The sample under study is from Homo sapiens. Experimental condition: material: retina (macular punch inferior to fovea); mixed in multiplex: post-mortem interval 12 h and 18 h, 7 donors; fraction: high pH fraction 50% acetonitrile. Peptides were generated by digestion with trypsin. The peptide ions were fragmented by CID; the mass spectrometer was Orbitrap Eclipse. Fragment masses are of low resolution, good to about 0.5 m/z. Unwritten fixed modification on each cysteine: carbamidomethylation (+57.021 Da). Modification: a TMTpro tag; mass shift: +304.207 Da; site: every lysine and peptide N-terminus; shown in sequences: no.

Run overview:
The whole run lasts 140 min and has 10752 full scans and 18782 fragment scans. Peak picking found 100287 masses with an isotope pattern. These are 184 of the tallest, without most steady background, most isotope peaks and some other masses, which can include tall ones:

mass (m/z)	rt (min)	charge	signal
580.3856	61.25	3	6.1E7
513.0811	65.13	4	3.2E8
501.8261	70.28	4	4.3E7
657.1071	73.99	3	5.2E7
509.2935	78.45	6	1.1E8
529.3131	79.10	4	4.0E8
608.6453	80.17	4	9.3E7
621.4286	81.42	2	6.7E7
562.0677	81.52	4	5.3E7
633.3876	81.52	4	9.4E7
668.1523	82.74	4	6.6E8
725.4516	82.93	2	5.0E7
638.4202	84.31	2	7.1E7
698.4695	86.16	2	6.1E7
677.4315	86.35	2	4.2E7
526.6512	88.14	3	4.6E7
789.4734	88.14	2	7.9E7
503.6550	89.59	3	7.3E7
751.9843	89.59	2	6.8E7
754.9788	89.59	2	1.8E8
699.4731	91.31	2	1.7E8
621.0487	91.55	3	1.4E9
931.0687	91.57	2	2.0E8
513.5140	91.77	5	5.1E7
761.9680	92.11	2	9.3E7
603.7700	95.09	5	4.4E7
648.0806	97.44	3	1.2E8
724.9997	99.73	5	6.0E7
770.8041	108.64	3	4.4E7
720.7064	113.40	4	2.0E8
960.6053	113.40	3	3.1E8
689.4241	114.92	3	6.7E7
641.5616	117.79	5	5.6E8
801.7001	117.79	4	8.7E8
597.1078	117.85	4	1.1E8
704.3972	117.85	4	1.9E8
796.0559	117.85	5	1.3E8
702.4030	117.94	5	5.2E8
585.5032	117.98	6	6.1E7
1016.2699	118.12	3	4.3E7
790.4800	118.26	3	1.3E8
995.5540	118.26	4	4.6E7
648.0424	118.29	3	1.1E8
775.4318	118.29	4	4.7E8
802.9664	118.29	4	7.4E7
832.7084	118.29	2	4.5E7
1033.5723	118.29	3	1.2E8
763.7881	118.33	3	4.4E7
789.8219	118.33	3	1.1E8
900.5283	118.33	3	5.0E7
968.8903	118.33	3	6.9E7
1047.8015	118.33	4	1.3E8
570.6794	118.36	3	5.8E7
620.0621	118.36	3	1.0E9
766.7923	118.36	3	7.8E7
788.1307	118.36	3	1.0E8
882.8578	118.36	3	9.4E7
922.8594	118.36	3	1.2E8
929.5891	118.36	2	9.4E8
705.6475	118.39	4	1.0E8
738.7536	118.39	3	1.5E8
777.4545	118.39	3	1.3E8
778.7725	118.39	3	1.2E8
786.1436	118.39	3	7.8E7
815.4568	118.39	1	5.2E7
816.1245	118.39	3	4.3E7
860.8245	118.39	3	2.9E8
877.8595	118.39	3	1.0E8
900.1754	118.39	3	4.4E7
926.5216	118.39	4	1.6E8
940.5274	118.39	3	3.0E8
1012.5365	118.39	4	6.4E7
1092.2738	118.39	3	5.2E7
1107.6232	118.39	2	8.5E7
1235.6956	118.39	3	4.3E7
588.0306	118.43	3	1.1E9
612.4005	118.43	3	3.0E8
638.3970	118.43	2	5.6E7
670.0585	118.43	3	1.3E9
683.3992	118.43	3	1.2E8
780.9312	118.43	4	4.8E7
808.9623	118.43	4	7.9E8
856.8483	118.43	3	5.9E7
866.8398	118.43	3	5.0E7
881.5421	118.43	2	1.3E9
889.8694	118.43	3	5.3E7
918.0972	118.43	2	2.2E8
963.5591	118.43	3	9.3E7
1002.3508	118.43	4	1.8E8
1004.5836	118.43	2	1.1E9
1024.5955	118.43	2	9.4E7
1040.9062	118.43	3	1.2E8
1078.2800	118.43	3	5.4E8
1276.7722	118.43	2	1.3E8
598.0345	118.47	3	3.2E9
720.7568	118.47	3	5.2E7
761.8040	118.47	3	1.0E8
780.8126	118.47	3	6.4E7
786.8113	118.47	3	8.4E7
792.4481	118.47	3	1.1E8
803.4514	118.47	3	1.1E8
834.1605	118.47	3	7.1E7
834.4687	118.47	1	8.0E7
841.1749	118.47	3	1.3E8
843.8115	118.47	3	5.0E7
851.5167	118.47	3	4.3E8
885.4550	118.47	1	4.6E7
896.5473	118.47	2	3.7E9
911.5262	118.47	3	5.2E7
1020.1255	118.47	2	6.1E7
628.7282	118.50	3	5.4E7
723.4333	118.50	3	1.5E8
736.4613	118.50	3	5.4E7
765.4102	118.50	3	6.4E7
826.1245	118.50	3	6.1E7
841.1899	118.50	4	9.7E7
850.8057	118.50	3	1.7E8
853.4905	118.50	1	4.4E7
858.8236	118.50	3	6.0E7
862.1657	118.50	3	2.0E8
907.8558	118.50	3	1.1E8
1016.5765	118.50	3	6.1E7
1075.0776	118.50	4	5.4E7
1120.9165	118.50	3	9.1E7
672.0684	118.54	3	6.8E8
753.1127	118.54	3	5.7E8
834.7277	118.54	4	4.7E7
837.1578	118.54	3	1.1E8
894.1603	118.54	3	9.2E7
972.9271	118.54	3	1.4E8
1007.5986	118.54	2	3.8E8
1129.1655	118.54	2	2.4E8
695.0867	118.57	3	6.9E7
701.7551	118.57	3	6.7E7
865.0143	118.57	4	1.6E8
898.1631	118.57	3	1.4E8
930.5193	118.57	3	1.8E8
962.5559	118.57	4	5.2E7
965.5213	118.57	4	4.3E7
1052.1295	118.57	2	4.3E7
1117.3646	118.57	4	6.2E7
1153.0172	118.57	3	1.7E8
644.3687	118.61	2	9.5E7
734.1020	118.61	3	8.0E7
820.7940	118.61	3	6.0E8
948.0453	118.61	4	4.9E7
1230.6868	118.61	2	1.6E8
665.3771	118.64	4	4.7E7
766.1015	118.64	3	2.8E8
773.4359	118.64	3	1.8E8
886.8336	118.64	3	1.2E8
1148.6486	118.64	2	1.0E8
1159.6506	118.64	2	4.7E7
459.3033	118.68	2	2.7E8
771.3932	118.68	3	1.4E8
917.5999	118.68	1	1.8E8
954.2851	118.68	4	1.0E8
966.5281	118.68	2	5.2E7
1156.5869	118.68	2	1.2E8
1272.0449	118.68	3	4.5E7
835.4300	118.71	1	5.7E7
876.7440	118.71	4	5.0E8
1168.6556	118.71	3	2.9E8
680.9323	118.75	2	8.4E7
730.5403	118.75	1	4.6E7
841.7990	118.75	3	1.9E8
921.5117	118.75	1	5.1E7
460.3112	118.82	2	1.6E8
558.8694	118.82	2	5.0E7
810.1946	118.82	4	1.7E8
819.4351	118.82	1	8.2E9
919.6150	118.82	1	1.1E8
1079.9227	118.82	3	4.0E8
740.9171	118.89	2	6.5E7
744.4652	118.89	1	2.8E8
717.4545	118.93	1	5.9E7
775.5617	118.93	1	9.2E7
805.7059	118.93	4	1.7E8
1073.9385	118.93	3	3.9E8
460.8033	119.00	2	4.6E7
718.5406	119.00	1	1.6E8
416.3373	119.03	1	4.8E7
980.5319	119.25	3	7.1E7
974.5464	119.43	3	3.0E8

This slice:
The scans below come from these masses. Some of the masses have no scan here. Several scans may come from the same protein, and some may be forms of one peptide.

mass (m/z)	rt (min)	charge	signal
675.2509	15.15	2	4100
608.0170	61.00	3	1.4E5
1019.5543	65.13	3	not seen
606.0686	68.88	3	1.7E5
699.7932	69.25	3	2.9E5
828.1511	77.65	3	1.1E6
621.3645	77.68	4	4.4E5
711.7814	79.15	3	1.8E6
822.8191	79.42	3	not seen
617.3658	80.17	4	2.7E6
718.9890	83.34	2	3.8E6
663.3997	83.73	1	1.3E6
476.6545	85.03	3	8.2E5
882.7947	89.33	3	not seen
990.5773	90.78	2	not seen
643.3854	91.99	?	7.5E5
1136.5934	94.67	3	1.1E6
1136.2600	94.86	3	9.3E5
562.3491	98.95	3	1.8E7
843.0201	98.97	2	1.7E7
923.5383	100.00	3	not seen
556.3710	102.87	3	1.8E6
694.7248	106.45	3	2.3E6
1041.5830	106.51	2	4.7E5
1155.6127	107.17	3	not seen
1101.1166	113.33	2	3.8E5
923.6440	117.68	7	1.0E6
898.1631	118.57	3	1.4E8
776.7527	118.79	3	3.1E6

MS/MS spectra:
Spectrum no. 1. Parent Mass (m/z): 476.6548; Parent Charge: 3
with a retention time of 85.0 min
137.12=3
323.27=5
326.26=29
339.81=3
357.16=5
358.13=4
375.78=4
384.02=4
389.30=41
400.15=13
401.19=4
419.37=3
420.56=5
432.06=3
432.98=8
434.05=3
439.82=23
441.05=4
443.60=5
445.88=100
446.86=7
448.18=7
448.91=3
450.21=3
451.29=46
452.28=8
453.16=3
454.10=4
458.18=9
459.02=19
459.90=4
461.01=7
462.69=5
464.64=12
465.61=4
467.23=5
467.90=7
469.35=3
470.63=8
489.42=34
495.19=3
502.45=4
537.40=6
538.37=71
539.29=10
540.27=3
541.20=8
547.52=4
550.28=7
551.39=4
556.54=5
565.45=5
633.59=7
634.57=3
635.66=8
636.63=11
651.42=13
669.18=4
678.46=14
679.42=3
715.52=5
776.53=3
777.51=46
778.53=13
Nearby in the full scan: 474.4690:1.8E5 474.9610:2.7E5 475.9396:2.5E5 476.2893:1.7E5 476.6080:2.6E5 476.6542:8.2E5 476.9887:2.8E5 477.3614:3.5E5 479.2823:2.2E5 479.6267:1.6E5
Peak assignments: 451.29 y1; 538.37 y2; 651.42 y3; 326.26 y3^2; 375.78 y4^2; 565.45 b2; 678.46 b3; 777.51 b4; 389.30 b4^2; 445.88 b5^2; 489.42 b6^2; 537.40 a2; 470.63 prec-H2O^3; 452.28 y1+i; 539.29 y2+i; 679.42 b3+i; 778.53 b4+i
Proposed peptide: IFLVISK 99%
Protein: RNA-binding protein 45 (RBM45, Q8IUH3)

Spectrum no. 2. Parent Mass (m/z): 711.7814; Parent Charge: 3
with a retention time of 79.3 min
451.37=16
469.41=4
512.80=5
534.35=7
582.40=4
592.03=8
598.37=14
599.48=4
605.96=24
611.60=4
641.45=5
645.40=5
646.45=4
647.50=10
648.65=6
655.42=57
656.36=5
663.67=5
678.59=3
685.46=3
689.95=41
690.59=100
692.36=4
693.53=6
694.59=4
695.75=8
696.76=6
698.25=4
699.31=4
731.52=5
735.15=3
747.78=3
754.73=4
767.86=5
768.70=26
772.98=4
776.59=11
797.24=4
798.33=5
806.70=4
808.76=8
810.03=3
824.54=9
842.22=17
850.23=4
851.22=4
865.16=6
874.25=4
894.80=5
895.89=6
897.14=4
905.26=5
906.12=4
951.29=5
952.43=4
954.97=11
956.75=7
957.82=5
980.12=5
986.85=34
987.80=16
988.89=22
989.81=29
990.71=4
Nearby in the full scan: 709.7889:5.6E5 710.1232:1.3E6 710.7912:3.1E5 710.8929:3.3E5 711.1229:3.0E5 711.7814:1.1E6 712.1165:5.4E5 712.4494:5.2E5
Peak assignments: 451.37 y1; 598.37 y2; 824.54 y4; 605.96 b5^2; 655.42 b6^2; 768.70 b8^2; 842.22 b9^2; 689.95 y9-H2O^2; 599.48 y2+i
Proposed peptide: KLSSWVLLM[Oxidation]K 99%
Protein: Alpha-1-antitrypsin (SERPINA1, P01009)

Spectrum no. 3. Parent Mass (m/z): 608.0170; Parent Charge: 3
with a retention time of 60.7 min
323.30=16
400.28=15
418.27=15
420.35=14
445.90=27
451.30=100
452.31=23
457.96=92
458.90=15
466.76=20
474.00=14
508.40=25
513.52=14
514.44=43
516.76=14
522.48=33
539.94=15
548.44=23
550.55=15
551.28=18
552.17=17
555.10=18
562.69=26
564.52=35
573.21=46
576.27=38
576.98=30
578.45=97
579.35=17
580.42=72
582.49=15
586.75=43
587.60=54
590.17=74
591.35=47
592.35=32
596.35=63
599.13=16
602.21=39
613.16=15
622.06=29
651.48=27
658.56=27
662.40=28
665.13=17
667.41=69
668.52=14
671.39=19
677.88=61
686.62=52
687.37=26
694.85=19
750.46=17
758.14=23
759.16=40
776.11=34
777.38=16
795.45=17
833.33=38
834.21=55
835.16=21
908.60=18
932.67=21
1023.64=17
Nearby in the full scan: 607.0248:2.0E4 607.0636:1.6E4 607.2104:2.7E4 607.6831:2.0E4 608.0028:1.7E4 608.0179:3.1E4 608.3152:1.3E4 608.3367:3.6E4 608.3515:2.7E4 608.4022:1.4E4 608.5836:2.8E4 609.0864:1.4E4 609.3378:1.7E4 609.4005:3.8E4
Peak assignments: 451.30 y1; 580.42 y2; 667.41 y3; 795.45 y4; 908.60 y5; 1023.64 y6; 418.27 b1; 662.40 b3; 400.28 b4^2; 457.96 b5^2; 514.44 b6^2; 578.45 b7^2; 622.06 b8^2; 686.62 b9^2; 777.38 y4-H2O; 602.21 prec-H2O^3; 452.31 y1+i; 668.52 y3+i
Proposed peptide: IPFHDLQSEK 99%
Protein: Retinol dehydrogenase 12 (RDH12, Q96NR8)

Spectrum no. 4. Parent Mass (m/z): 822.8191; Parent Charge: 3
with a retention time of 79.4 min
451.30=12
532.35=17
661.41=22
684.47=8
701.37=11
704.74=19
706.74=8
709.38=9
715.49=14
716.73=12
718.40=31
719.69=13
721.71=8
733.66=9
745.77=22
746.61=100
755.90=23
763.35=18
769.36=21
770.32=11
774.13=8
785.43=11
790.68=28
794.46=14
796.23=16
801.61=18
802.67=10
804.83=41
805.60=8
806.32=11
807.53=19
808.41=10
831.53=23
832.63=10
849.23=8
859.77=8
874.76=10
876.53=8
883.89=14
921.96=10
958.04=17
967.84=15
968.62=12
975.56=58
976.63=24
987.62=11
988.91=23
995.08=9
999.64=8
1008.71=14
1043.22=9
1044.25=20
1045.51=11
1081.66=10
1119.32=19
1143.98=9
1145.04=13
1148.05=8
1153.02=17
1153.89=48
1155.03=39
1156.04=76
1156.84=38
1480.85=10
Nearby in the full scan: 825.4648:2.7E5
Peak assignments: 451.30 y1; 715.49 y3; 975.56 y5; 704.74 y6^2; 532.35 b2; 718.40 b3; 831.53 b4; 746.61 b7^2; 876.53 b9^2; 958.04 b10^2; 1008.71 b11^2; 701.37 b3-NH3; 999.64 b11-H2O^2; 832.63 b4+i; 976.63 y5+i
Proposed peptide: NIWIPMKPYYTK 99%
Protein: ATP synthase F(0) complex subunit j, mitochondrial (ATP5MJ, P56378)

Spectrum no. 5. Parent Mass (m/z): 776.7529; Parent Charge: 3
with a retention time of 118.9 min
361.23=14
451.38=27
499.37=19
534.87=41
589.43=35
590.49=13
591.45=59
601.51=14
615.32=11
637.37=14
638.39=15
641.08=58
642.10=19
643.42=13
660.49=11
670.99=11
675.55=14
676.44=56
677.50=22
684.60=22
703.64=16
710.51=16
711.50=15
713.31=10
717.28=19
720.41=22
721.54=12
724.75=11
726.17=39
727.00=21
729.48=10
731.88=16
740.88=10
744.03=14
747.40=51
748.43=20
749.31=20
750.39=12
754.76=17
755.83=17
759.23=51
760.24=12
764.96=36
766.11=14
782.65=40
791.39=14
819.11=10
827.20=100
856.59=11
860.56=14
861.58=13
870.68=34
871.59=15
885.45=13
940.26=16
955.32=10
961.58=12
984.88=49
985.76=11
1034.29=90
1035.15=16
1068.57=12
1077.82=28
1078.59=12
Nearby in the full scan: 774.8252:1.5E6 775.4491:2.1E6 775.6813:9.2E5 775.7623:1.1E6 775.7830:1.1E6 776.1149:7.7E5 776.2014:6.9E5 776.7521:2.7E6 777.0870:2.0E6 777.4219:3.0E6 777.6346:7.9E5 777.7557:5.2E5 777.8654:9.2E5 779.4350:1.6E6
Peak assignments: 361.23 y3; 589.43 y5; 676.44 y6; 747.40 y7; 860.56 y8; 961.58 y9; 1068.57 b7; 641.08 b9^2; 684.60 b10^2; 827.20 b13^2; 870.68 b14^2; 984.88 b16^2; 1034.29 b17^2; 1077.82 b18^2; 729.48 y7-H2O; 726.17 b11-H2O^2; 782.65 b12-H2O^2; 590.49 y5+i; 677.50 y6+i; 748.43 y7+i
Proposed peptide: FMDDIAALVSTIASDIVSR 90%
Protein: Dedicator of cytokinesis protein 7 (DOCK7, Q96N67)

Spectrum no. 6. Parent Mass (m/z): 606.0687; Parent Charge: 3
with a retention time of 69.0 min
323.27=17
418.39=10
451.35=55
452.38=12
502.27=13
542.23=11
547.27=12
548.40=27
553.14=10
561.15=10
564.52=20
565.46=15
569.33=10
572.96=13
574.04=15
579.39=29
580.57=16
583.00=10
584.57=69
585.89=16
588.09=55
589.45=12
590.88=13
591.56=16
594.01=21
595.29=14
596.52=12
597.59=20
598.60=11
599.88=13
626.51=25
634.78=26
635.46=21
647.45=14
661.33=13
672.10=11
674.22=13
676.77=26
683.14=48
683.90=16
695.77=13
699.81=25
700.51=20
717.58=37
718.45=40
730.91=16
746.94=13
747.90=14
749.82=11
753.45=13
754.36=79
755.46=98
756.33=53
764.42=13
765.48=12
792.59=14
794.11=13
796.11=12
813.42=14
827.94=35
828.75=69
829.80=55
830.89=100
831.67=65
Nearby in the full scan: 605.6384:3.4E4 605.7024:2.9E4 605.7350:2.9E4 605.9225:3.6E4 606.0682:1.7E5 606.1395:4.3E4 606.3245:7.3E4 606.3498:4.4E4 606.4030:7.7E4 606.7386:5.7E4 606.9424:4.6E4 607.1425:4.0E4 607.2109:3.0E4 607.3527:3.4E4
Peak assignments: 451.35 y1; 548.40 y2; 418.39 b1; 452.38 y1+i
Proposed peptide: LFGLTKPK 90%
Protein: A-kinase anchor protein 13 (AKAP13, Q12802)

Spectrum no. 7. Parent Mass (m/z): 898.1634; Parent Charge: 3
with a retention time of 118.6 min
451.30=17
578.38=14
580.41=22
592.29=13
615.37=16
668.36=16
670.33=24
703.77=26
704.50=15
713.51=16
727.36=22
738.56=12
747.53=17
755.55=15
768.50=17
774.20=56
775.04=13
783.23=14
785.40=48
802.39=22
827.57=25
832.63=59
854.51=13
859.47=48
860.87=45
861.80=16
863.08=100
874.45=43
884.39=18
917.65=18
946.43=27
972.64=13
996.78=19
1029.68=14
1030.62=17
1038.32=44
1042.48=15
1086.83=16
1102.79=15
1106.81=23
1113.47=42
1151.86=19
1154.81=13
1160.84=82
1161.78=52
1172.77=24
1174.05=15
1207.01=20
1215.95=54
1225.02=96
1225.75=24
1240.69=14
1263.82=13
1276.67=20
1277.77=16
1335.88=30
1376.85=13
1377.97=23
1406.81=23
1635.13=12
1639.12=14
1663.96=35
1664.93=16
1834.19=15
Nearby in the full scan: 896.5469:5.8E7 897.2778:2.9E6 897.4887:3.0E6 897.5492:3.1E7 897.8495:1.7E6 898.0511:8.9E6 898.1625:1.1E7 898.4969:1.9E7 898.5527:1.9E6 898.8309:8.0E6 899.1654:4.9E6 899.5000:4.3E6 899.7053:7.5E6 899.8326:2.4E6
Peak assignments: 802.39 y7; 859.47 y8; 1029.68 y10; 1172.77 b8; 1335.88 b9; 1406.81 b10; 747.53 b11^2; 783.23 b12^2; 1663.96 b13; 832.63 b13^2; 860.87 b14^2; 1834.19 b15; 917.65 b15^2; 946.43 b16^2; 996.78 b17^2; 1160.84 b20^2; 1225.02 b21^2; 785.40 y7-NH3; 1154.81 b8-H2O; 738.56 b11-H2O^2; 774.20 b12-H2O^2; 1038.32 b18-H2O^2; 1151.86 b20-H2O^2; 1215.95 b21-H2O^2; 972.64 y9 or a6; 1664.93 b13+i
Proposed peptide: QIVEILTAYASAVGIGTTQVQPE 90%
Protein: MICOS complex subunit MIC60 (IMMT, Q16891)

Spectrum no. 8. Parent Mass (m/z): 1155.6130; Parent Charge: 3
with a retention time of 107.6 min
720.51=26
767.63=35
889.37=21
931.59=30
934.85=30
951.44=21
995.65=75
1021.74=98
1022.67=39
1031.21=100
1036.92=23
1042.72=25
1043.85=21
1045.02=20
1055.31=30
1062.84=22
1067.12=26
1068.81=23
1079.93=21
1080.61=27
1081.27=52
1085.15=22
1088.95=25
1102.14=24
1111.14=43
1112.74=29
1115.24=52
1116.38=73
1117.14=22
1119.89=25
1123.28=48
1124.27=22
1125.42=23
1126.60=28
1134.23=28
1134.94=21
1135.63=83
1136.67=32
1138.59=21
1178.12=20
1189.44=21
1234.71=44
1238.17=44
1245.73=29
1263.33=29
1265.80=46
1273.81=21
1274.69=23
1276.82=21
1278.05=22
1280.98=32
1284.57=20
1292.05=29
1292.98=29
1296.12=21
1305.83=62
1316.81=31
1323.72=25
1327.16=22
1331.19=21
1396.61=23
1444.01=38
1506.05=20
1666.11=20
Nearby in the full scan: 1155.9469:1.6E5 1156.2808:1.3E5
Peak assignments: 1021.74 y6; 1135.63 y7; 1234.71 y8; 1305.83 y9; 1284.57 y23^2; 1245.73 b8; 1316.81 b9; 995.65 b17^2; 1031.21 b18^2; 1080.61 b19^2; 1116.38 b20^2; 1022.67 y6+i; 1136.67 y7+i
Proposed peptide: SPFYVSFLAGCVAGSAAAVAVNPCDVVK 90%
Protein: Mitochondrial glutamate carrier 1 (SLC25A22, Q9H936)

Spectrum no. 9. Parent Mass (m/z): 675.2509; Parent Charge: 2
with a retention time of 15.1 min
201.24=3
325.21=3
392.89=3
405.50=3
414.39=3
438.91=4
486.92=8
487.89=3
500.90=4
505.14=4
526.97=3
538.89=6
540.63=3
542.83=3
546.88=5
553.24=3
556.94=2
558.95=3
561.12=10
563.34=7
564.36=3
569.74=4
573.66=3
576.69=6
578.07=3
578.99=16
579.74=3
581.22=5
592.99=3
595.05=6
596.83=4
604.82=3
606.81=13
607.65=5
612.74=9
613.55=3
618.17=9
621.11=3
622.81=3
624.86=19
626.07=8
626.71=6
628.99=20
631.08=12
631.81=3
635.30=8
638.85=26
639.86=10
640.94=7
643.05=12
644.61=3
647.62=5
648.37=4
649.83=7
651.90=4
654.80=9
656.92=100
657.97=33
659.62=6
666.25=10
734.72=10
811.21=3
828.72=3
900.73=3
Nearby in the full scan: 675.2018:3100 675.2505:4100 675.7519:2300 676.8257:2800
Peak assignments: no assignments
Proposed peptide: no peptide assigned

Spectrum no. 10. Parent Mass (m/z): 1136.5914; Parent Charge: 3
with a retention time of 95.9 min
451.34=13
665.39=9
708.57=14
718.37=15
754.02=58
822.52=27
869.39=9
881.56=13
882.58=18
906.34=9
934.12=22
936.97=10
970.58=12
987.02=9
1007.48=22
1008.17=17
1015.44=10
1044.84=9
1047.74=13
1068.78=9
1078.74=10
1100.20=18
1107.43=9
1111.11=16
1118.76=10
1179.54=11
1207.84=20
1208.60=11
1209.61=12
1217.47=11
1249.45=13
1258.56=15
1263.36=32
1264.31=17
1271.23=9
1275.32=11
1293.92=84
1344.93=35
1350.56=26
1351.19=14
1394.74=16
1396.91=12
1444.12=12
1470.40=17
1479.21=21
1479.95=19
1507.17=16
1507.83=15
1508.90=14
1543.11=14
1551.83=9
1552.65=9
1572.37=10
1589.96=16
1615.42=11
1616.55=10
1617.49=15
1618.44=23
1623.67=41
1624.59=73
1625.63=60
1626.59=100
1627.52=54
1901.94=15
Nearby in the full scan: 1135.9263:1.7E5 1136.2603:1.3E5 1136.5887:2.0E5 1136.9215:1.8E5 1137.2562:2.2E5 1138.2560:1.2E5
Peak assignments: 451.34 y1; 708.57 y3; 822.52 y4; 1209.61 y9; 1394.74 y11; 1901.94 y15; 754.02 b11^2; 934.12 b14^2; 1007.48 b15^2; 1100.20 b17^2; 1207.84 b20^2; 1293.92 b22^2; 1350.56 b23^2; 1444.12 b24^2; 1479.21 b25^2; 1470.40 b25-H2O^2; 665.39 a4
Proposed peptide: SGPFGQIFRPDNFVFGQSGAGN[Deamidated]NWAK 55% / SGPFGQIFRPDNFVFGQ[Deamidated]SGAGNNWAK 10%
Protein: Tubulin beta-4B chain (TUBB4B, P68371) (or a close relative), if the peptide is right

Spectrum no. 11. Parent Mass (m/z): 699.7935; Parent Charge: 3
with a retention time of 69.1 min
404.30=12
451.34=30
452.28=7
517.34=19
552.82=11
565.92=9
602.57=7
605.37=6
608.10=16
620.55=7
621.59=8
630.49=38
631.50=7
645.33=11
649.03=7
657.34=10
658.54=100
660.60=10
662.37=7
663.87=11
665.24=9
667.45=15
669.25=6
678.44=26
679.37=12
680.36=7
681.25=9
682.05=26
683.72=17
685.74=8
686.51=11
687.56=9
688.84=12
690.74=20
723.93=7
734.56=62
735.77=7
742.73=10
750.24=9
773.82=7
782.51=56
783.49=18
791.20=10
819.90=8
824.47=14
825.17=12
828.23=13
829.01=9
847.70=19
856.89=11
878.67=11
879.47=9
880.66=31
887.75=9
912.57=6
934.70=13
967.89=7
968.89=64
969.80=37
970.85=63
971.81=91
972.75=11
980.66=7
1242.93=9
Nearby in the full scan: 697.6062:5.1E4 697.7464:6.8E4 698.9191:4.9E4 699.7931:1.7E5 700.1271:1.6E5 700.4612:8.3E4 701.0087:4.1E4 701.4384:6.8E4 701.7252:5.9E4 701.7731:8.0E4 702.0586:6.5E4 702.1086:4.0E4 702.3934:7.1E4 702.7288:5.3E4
Peak assignments: 451.34 y1; 782.51 y4; 608.10 y5^2; 657.34 y6^2; 734.56 y8^2; 791.20 y9^2; 847.70 y10^2; 404.30 b1; 517.34 b2; 630.49 b3; 658.54 b7^2; 742.73 b9^2; 824.47 b10^2; 667.45 y3-H2O; 602.57 a3; 452.28 y1+i; 631.50 b3+i; 783.49 y4+i
Proposed peptide: VLLPGVKPAYK 99%
Protein: Unconventional myosin-VIIa (MYO7A, Q13402)

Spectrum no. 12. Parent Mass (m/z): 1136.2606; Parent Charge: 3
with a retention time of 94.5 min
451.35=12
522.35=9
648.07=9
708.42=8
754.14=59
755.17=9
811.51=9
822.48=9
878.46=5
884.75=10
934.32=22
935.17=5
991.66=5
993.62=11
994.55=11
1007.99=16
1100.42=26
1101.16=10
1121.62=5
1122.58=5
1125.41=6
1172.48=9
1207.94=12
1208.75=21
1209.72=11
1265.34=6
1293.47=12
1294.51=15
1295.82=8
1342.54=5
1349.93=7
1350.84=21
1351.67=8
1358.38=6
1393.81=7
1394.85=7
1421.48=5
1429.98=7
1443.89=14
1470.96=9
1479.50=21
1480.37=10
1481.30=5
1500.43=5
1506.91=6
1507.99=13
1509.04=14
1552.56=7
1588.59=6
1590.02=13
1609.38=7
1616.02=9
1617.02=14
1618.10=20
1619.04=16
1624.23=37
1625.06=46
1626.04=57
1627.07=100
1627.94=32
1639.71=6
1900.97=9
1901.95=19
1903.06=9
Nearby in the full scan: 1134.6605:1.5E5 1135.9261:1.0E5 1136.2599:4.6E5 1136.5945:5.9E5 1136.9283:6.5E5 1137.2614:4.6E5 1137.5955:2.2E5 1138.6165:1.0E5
Peak assignments: 451.35 y1; 522.35 y2; 708.42 y3; 822.48 y4; 993.62 y6; 1393.81 y11; 1639.71 y13; 1900.97 y15; 1265.34 y20^2; 878.46 b6; 991.66 b7; 648.07 b9^2; 1506.91 b11; 754.14 b11^2; 884.75 b13^2; 934.32 b14^2; 1007.99 b15^2; 1100.42 b17^2; 1172.48 b19^2; 1207.94 b20^2; 1293.47 b22^2; 1470.96 y24-H2O^2; 1208.75 y9 or y19^2; 1394.85 y11+i
Proposed peptide: SGPFGQIFRPDNFVFGQSGAGNNWAK 99%
Protein: Tubulin beta-4B chain (TUBB4B, P68371) (or a close relative)

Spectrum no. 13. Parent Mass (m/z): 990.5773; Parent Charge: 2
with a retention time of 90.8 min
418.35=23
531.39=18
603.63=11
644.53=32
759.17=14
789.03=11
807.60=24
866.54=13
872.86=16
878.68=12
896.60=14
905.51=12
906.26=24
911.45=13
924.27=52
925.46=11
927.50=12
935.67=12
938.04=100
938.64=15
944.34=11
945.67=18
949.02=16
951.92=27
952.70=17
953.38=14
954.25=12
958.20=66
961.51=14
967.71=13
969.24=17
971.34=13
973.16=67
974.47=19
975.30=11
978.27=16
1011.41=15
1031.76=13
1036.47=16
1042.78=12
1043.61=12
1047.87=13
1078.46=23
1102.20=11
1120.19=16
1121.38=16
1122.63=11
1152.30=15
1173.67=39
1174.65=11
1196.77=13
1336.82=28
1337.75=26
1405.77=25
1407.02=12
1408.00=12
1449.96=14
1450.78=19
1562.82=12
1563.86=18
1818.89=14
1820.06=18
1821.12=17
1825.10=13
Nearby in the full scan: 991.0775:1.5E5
Peak assignments: 1173.67 y12; 1336.82 y13; 1449.96 y14; 1562.82 y15; 418.35 b1; 531.39 b2; 644.53 b3; 807.60 b4; 878.68 b5; 927.50 y9-NH3; 1174.65 y12+i; 1337.75 y13+i
Proposed peptide: LLIYAASTLQSGVPSR 90%
Protein: Immunoglobulin kappa variable 1D-8 (IGKV1D-8, A0A087WSZ0) (or a close relative)

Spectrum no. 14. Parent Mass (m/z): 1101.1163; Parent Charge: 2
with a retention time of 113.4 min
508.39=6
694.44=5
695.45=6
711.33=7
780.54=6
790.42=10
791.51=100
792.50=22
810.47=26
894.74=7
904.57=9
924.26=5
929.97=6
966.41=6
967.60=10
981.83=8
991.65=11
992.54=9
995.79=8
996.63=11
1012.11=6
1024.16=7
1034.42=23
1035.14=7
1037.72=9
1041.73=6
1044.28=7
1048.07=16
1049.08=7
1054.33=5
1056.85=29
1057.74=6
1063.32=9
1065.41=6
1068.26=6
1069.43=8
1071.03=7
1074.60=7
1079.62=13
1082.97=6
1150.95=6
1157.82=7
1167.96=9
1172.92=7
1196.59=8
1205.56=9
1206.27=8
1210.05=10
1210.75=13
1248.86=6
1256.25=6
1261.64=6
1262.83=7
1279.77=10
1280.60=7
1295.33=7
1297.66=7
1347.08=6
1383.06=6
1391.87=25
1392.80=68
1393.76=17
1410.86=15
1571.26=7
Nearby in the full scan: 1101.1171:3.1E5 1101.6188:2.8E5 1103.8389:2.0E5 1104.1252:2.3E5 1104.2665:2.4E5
Peak assignments: 508.39 y2; 694.44 y3; 791.51 y4; 904.57 y5; 991.65 y6; 1391.87 y9; 695.45 b3; 810.47 b4; 996.63 b5; 1210.75 b7; 1297.66 b8; 1410.86 b9; 1074.60 y7-H2O; 1279.77 b8-H2O; 1392.80 b9-H2O; 992.54 y6+i; 1280.60 b8-H2O+i
Proposed peptide: NYLDWLTSIPWGK 99%
Protein: Lon protease homolog, mitochondrial (LONP1, P36776)

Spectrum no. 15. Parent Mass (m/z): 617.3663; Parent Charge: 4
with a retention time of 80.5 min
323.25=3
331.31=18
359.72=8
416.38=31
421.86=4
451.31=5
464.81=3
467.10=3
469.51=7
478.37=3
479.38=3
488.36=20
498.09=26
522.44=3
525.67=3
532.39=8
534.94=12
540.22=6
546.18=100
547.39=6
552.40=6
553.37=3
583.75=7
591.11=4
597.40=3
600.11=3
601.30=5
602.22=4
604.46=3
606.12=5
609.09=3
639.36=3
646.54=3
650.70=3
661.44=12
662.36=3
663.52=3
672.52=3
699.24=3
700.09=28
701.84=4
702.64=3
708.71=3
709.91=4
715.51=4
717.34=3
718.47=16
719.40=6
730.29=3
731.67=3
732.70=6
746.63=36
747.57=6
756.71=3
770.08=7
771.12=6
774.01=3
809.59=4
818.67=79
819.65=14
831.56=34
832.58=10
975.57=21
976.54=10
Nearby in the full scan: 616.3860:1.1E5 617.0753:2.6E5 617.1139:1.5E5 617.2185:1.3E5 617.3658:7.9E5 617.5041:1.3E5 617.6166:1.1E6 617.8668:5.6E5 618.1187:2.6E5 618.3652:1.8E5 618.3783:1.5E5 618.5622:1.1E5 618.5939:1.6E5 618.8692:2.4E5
The same neutral mass as scan 4, in a different charge state. Shared peaks include that scan's b2, b3, b4, b7^2, y1, y3 and y5.
Peak assignments: 451.31 y1; 552.40 y2; 715.51 y3; 975.57 y5; 488.36 y5^2; 770.08 y7^2; 818.67 y8^2; 546.18 y8^3; 532.39 b2; 718.47 b3; 831.56 b4; 416.38 b4^2; 746.63 b7^2; 553.37 y2+i; 719.40 b3+i; 832.58 b4+i; 976.54 y5+i
Proposed peptide: NIWIPMKPYYTK 99%
Protein: ATP synthase F(0) complex subunit j, mitochondrial (ATP5MJ, P56378)

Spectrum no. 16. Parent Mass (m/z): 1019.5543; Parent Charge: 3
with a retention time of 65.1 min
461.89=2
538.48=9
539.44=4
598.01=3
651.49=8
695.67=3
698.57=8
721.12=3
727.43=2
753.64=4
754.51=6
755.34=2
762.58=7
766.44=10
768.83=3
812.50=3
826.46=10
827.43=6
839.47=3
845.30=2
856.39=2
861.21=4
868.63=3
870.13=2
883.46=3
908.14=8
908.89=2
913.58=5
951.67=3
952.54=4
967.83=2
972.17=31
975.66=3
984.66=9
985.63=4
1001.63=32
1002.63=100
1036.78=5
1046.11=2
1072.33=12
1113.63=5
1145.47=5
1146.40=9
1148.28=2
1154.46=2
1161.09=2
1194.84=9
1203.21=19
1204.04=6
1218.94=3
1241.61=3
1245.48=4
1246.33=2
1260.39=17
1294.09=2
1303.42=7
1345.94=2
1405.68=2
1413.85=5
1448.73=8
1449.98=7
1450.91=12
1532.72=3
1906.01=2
Peak assignments: 538.48 y2; 651.49 y3; 766.44 y4; 913.58 y5; 984.66 y6; 1113.63 y7; 1241.61 y8; 1532.72 y11; 1194.84 b5; 598.01 b5^2; 698.57 b7^2; 762.58 b8^2; 826.46 b10^2; 908.14 b11^2; 972.17 b12^2; 1072.33 b14^2; 1203.21 b16^2; 1303.42 b18^2; 539.44 y2+i; 985.63 y6+i
Proposed peptide: KQTIDNSQGAYQEAFDISK picked at isotope +1 85%
Protein: 14-3-3 protein theta (YWHAQ, P27348)

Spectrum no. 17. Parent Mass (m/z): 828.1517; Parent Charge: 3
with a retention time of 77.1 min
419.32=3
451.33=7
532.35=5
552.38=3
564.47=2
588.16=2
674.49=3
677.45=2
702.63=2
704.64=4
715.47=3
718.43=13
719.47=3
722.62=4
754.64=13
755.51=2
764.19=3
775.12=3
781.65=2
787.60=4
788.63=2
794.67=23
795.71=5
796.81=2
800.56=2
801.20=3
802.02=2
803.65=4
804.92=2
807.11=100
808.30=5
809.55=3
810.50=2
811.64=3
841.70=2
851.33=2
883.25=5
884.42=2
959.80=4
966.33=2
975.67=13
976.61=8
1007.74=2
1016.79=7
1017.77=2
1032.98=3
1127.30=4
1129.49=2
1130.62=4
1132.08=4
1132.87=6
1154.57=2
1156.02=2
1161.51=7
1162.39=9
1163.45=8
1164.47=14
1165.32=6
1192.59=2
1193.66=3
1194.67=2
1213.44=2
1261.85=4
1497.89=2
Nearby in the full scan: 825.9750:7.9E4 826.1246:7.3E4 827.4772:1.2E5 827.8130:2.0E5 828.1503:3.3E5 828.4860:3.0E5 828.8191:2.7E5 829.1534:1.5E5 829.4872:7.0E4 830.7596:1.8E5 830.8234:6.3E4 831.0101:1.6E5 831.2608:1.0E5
Against scan 15, this peptide measures about 16.00 Da heavier. Recurring here: that scan's b2, b3, y1, y2, y3 and y5. Moved by the same mass, divided by the ion's charge: that scan's b7^2 to 754.64.
Peak assignments: 451.33 y1; 552.38 y2; 715.47 y3; 975.67 y5; 704.64 y6^2; 883.25 y9^2; 419.32 b1; 532.35 b2; 718.43 b3; 754.64 b7^2; 966.33 b10^2; 1016.79 b11^2; 719.47 b3+i; 976.61 y5+i
Proposed peptide: NIWIPM[Oxidation]KPYYTK 99%
Protein: ATP synthase F(0) complex subunit j, mitochondrial (ATP5MJ, P56378)

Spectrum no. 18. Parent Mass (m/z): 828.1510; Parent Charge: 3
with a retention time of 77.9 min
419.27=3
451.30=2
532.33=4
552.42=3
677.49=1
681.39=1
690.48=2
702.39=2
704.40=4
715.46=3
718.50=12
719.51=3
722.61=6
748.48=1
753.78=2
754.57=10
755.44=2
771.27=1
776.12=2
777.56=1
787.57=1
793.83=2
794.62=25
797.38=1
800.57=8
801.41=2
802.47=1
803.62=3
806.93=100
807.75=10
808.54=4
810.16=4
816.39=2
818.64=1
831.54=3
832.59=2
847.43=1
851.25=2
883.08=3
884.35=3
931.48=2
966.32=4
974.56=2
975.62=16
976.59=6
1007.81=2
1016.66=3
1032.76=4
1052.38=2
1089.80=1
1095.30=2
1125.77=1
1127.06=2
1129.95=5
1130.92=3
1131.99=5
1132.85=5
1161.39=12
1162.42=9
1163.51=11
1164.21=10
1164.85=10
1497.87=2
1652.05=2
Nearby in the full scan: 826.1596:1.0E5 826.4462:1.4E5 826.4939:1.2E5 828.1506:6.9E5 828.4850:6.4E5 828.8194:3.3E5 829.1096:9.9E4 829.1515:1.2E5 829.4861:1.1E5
Same precursor as scan 17. Recurring here: scan 17's b10^2, b11^2, y1, y2, y3, y5, y6^2 and y9^2.
Peak assignments: 451.30 y1; 552.42 y2; 715.46 y3; 975.62 y5; 704.40 y6^2; 1652.05 y8; 883.08 y9^2; 1032.76 y11^2; 419.27 b1; 532.33 b2; 718.50 b3; 831.54 b4; 754.57 b7^2; 966.32 b10^2; 1016.66 b11^2; 690.48 a3; 719.51 b3+i; 832.59 b4+i; 976.59 y5+i
Proposed peptide: NIWIPM[Oxidation]KPYYTK 99%
Protein: ATP synthase F(0) complex subunit j, mitochondrial (ATP5MJ, P56378)

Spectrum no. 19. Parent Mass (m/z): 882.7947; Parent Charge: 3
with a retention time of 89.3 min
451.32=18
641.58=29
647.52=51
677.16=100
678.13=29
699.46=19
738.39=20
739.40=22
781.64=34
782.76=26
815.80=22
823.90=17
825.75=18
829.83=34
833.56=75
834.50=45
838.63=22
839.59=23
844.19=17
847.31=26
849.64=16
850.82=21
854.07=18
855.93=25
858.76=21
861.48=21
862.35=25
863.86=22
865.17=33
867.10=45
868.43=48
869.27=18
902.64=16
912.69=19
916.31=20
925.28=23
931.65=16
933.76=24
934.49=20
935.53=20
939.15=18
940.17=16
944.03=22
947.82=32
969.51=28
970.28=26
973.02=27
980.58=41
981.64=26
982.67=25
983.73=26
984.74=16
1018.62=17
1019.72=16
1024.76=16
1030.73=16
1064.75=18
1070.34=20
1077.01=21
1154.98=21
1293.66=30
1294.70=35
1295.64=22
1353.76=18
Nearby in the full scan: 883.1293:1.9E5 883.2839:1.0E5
Peak assignments: 739.40 y6; 1293.66 y11; 647.52 y11^2; 833.56 y15^2; 849.64 b4; 980.58 b5; 641.58 b8^2; 677.16 b9^2; 1154.98 b18^2; 867.10 b13-H2O^2; 981.64 b5+i
Proposed peptide: LHFFMPGFAPLTSRGSQQ[Deamidated]YR picked at isotope +1 15% / LHFFMPGFAPLTSRGSQ[Deamidated]QYR picked at isotope +1 10%
Protein: Tubulin beta-4B chain (TUBB4B, P68371) (or a close relative), if the peptide is right

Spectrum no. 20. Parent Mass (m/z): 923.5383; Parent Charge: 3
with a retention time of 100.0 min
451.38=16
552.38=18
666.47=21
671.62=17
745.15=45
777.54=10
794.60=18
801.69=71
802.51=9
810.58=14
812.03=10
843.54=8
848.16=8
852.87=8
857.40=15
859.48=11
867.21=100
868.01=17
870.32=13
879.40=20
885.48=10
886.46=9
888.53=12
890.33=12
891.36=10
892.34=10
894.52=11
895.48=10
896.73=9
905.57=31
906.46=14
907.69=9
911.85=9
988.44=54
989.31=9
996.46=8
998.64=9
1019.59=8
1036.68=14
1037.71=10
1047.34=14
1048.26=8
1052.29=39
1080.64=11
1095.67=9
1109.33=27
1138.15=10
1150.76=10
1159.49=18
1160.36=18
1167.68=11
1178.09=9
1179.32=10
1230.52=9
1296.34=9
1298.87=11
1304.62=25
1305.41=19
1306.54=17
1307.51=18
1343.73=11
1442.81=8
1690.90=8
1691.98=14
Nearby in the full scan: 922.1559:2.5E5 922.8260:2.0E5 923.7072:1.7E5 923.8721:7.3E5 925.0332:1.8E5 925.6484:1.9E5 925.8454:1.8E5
Peak assignments: 451.38 y1; 552.38 y2; 666.47 y3; 794.60 y4; 1036.68 y6; 1167.68 y7; 1159.49 y14^2; 998.64 b3; 1095.67 b4; 671.62 b6^2; 745.15 b7^2; 801.69 b8^2; 867.21 b9^2; 988.44 b11^2; 1052.29 b12^2; 1109.33 b13^2; 777.54 y4-NH3; 905.57 y5-H2O; 1019.59 y6-NH3; 906.46 y5-H2O+i; 1037.71 y6+i
Proposed peptide: FNKPFVFLMIEQNTK 99%
Protein: Alpha-1-antitrypsin (SERPINA1, P01009)

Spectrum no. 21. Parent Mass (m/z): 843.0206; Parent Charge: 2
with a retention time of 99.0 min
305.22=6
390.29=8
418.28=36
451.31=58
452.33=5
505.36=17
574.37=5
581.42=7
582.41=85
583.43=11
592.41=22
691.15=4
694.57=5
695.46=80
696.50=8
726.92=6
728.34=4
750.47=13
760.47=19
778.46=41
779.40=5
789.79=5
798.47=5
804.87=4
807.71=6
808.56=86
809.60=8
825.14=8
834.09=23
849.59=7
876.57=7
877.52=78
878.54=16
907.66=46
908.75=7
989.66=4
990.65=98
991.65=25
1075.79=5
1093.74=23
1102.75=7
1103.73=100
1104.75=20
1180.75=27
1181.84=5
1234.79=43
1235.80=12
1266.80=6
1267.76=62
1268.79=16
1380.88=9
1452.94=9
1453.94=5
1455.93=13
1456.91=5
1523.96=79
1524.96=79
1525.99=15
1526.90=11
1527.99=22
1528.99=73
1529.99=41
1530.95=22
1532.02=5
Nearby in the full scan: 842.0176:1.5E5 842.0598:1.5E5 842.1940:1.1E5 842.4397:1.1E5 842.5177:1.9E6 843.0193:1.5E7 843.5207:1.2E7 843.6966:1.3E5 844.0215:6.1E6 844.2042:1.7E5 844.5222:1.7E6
Peak assignments: 451.31 y1; 582.41 y2; 695.46 y3; 808.56 y4; 907.66 y5; 1093.74 y6; 1180.75 y7; 1267.76 y8; 418.28 b1; 505.36 b2; 592.41 b3; 778.46 b4; 877.52 b5; 990.65 b6; 1103.73 b7; 1234.79 b8; 574.37 b3-H2O; 760.47 b4-H2O; 390.29 a1; 750.47 a4; 849.59 a5; 834.09 prec-H2O^2; 452.33 y1+i; 583.43 y2+i; 696.50 y3+i; 779.40 b4+i; 809.60 y4+i; 878.54 b5+i; 908.75 y5+i; 991.65 b6+i; 1104.75 b7+i; 1181.84 y7+i; 1235.80 b8+i; 1268.79 y8+i
Proposed peptide: LSSWVLLMK 99%
Protein: Alpha-1-antitrypsin (SERPINA1, P01009)

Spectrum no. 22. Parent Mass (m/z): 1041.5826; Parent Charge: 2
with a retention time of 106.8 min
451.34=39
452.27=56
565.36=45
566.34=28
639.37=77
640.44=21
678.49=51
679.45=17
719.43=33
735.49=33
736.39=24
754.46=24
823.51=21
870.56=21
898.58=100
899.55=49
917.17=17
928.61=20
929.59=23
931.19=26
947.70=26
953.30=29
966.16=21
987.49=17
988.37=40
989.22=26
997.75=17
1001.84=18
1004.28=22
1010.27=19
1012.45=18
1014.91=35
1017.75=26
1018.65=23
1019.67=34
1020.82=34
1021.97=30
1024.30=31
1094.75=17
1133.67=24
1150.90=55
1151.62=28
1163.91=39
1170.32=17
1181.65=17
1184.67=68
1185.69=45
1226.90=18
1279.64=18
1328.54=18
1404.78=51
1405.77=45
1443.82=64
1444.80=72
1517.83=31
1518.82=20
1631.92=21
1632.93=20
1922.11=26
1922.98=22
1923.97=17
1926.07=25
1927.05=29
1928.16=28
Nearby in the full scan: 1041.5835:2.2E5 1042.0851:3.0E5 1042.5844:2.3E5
Peak assignments: 451.34 y1; 639.37 y3; 754.46 y4; 1184.67 y7; 1404.78 y9; 1517.83 y10; 452.27 b1; 565.36 b2; 678.49 b3; 735.49 b4; 898.58 b5; 1443.82 b9; 1631.92 b11; 870.56 a5; 640.44 y3+i; 679.45 b3+i; 899.55 b5+i; 1185.69 y7+i; 1405.77 y9+i; 1444.80 b9+i; 1518.82 y10+i; 1632.93 b11+i
Proposed peptide: FLLGYFPWDSTK 99%
Protein: TBC1 domain family member 15 (TBC1D15, Q8TC07)

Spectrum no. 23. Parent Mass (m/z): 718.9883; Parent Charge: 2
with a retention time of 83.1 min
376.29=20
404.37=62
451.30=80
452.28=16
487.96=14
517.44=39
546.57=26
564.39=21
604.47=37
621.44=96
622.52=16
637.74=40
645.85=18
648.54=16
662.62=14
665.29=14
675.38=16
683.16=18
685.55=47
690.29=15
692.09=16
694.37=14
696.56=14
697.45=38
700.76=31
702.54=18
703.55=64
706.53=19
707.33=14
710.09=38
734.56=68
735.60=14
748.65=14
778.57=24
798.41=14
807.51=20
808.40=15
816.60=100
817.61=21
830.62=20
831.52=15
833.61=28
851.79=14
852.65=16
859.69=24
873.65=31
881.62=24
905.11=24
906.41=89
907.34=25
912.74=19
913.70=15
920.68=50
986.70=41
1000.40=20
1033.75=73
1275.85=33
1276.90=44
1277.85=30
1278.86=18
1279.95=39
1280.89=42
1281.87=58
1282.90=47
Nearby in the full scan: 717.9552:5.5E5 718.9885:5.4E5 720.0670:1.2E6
Peak assignments: 451.30 y1; 564.39 y2; 621.44 y3; 734.56 y4; 833.61 y5; 920.68 y6; 1033.75 y7; 404.37 b1; 517.44 b2; 604.47 b3; 703.55 b4; 816.60 b5; 873.65 b6; 986.70 b7; 685.55 b4-H2O; 376.29 a1; 710.09 prec-H2O^2; 452.28 y1+i; 622.52 y3+i; 735.60 y4+i; 817.61 b5+i
Proposed peptide: VLSVIGLK 99%
Protein: Dolichyl pyrophosphate Glc1Man9GlcNAc2 alpha-1,3-glucosyltransferase (ALG8, Q9BVK2)

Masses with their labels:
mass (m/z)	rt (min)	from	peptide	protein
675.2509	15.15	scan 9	unknown	-
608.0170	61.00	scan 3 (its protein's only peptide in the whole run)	IPFHDLQSEK	RDH12 (rests on one peptide)
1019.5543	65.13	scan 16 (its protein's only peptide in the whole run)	KQTIDNSQGAYQEAFDISK picked at isotope +1	YWHAQ (rests on one peptide)
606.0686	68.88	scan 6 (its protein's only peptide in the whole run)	LFGLTKPK	AKAP13 (rests on one peptide)
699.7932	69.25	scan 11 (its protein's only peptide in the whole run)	VLLPGVKPAYK	MYO7A (rests on one peptide)
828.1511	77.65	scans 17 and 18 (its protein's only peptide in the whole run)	NIWIPM[Oxidation]KPYYTK	ATP5MJ (rests on one peptide)
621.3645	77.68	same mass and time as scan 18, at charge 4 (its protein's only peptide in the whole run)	NIWIPM[Oxidation]KPYYTK	ATP5MJ (rests on one peptide)
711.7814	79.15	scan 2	KLSSWVLLM[Oxidation]K	SERPINA1
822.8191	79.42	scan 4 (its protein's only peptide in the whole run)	NIWIPMKPYYTK	ATP5MJ (rests on one peptide)
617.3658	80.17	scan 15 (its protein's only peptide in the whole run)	NIWIPMKPYYTK	ATP5MJ (rests on one peptide)
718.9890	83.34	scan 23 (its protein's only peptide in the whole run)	VLSVIGLK	ALG8 (rests on one peptide)
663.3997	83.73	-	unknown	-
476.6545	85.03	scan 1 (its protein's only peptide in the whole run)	IFLVISK	RBM45 (rests on one peptide)
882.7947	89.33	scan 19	LHFFMPGFAPLTSRGSQQ[Deamidated]YR picked at isotope +1 (only a guess)	TUBB4B (or a close relative), if the peptide is right
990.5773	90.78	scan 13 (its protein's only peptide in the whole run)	LLIYAASTLQSGVPSR	IGKV1D-8 (or a close relative) (rests on one peptide)
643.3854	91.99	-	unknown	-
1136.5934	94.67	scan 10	SGPFGQIFRPDNFVFGQSGAGN[Deamidated]NWAK (uncertain)	TUBB4B (or a close relative), if the peptide is right
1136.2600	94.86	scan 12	SGPFGQIFRPDNFVFGQSGAGNNWAK	TUBB4B (or a close relative)
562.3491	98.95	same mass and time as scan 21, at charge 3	LSSWVLLMK	SERPINA1
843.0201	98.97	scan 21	LSSWVLLMK	SERPINA1
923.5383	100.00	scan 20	FNKPFVFLMIEQNTK	SERPINA1
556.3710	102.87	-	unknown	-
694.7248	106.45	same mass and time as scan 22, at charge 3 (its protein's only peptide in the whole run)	FLLGYFPWDSTK	TBC1D15 (rests on one peptide)
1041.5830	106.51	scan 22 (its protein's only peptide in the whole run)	FLLGYFPWDSTK	TBC1D15 (rests on one peptide)
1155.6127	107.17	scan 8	SPFYVSFLAGCVAGSAAAVAVNPCDVVK	SLC25A22
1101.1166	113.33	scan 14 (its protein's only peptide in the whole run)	NYLDWLTSIPWGK	LONP1 (rests on one peptide)
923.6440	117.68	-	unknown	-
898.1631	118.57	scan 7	QIVEILTAYASAVGIGTTQVQPE	IMMT
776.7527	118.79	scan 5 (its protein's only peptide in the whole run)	FMDDIAALVSTIASDIVSR	DOCK7 (rests on one peptide)

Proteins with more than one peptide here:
- Scans 2, 20 and 21: 3 peptides of Alpha-1-antitrypsin (SERPINA1, P01009). These scans cover residues 258-267 and 390-404 of its 418 residues.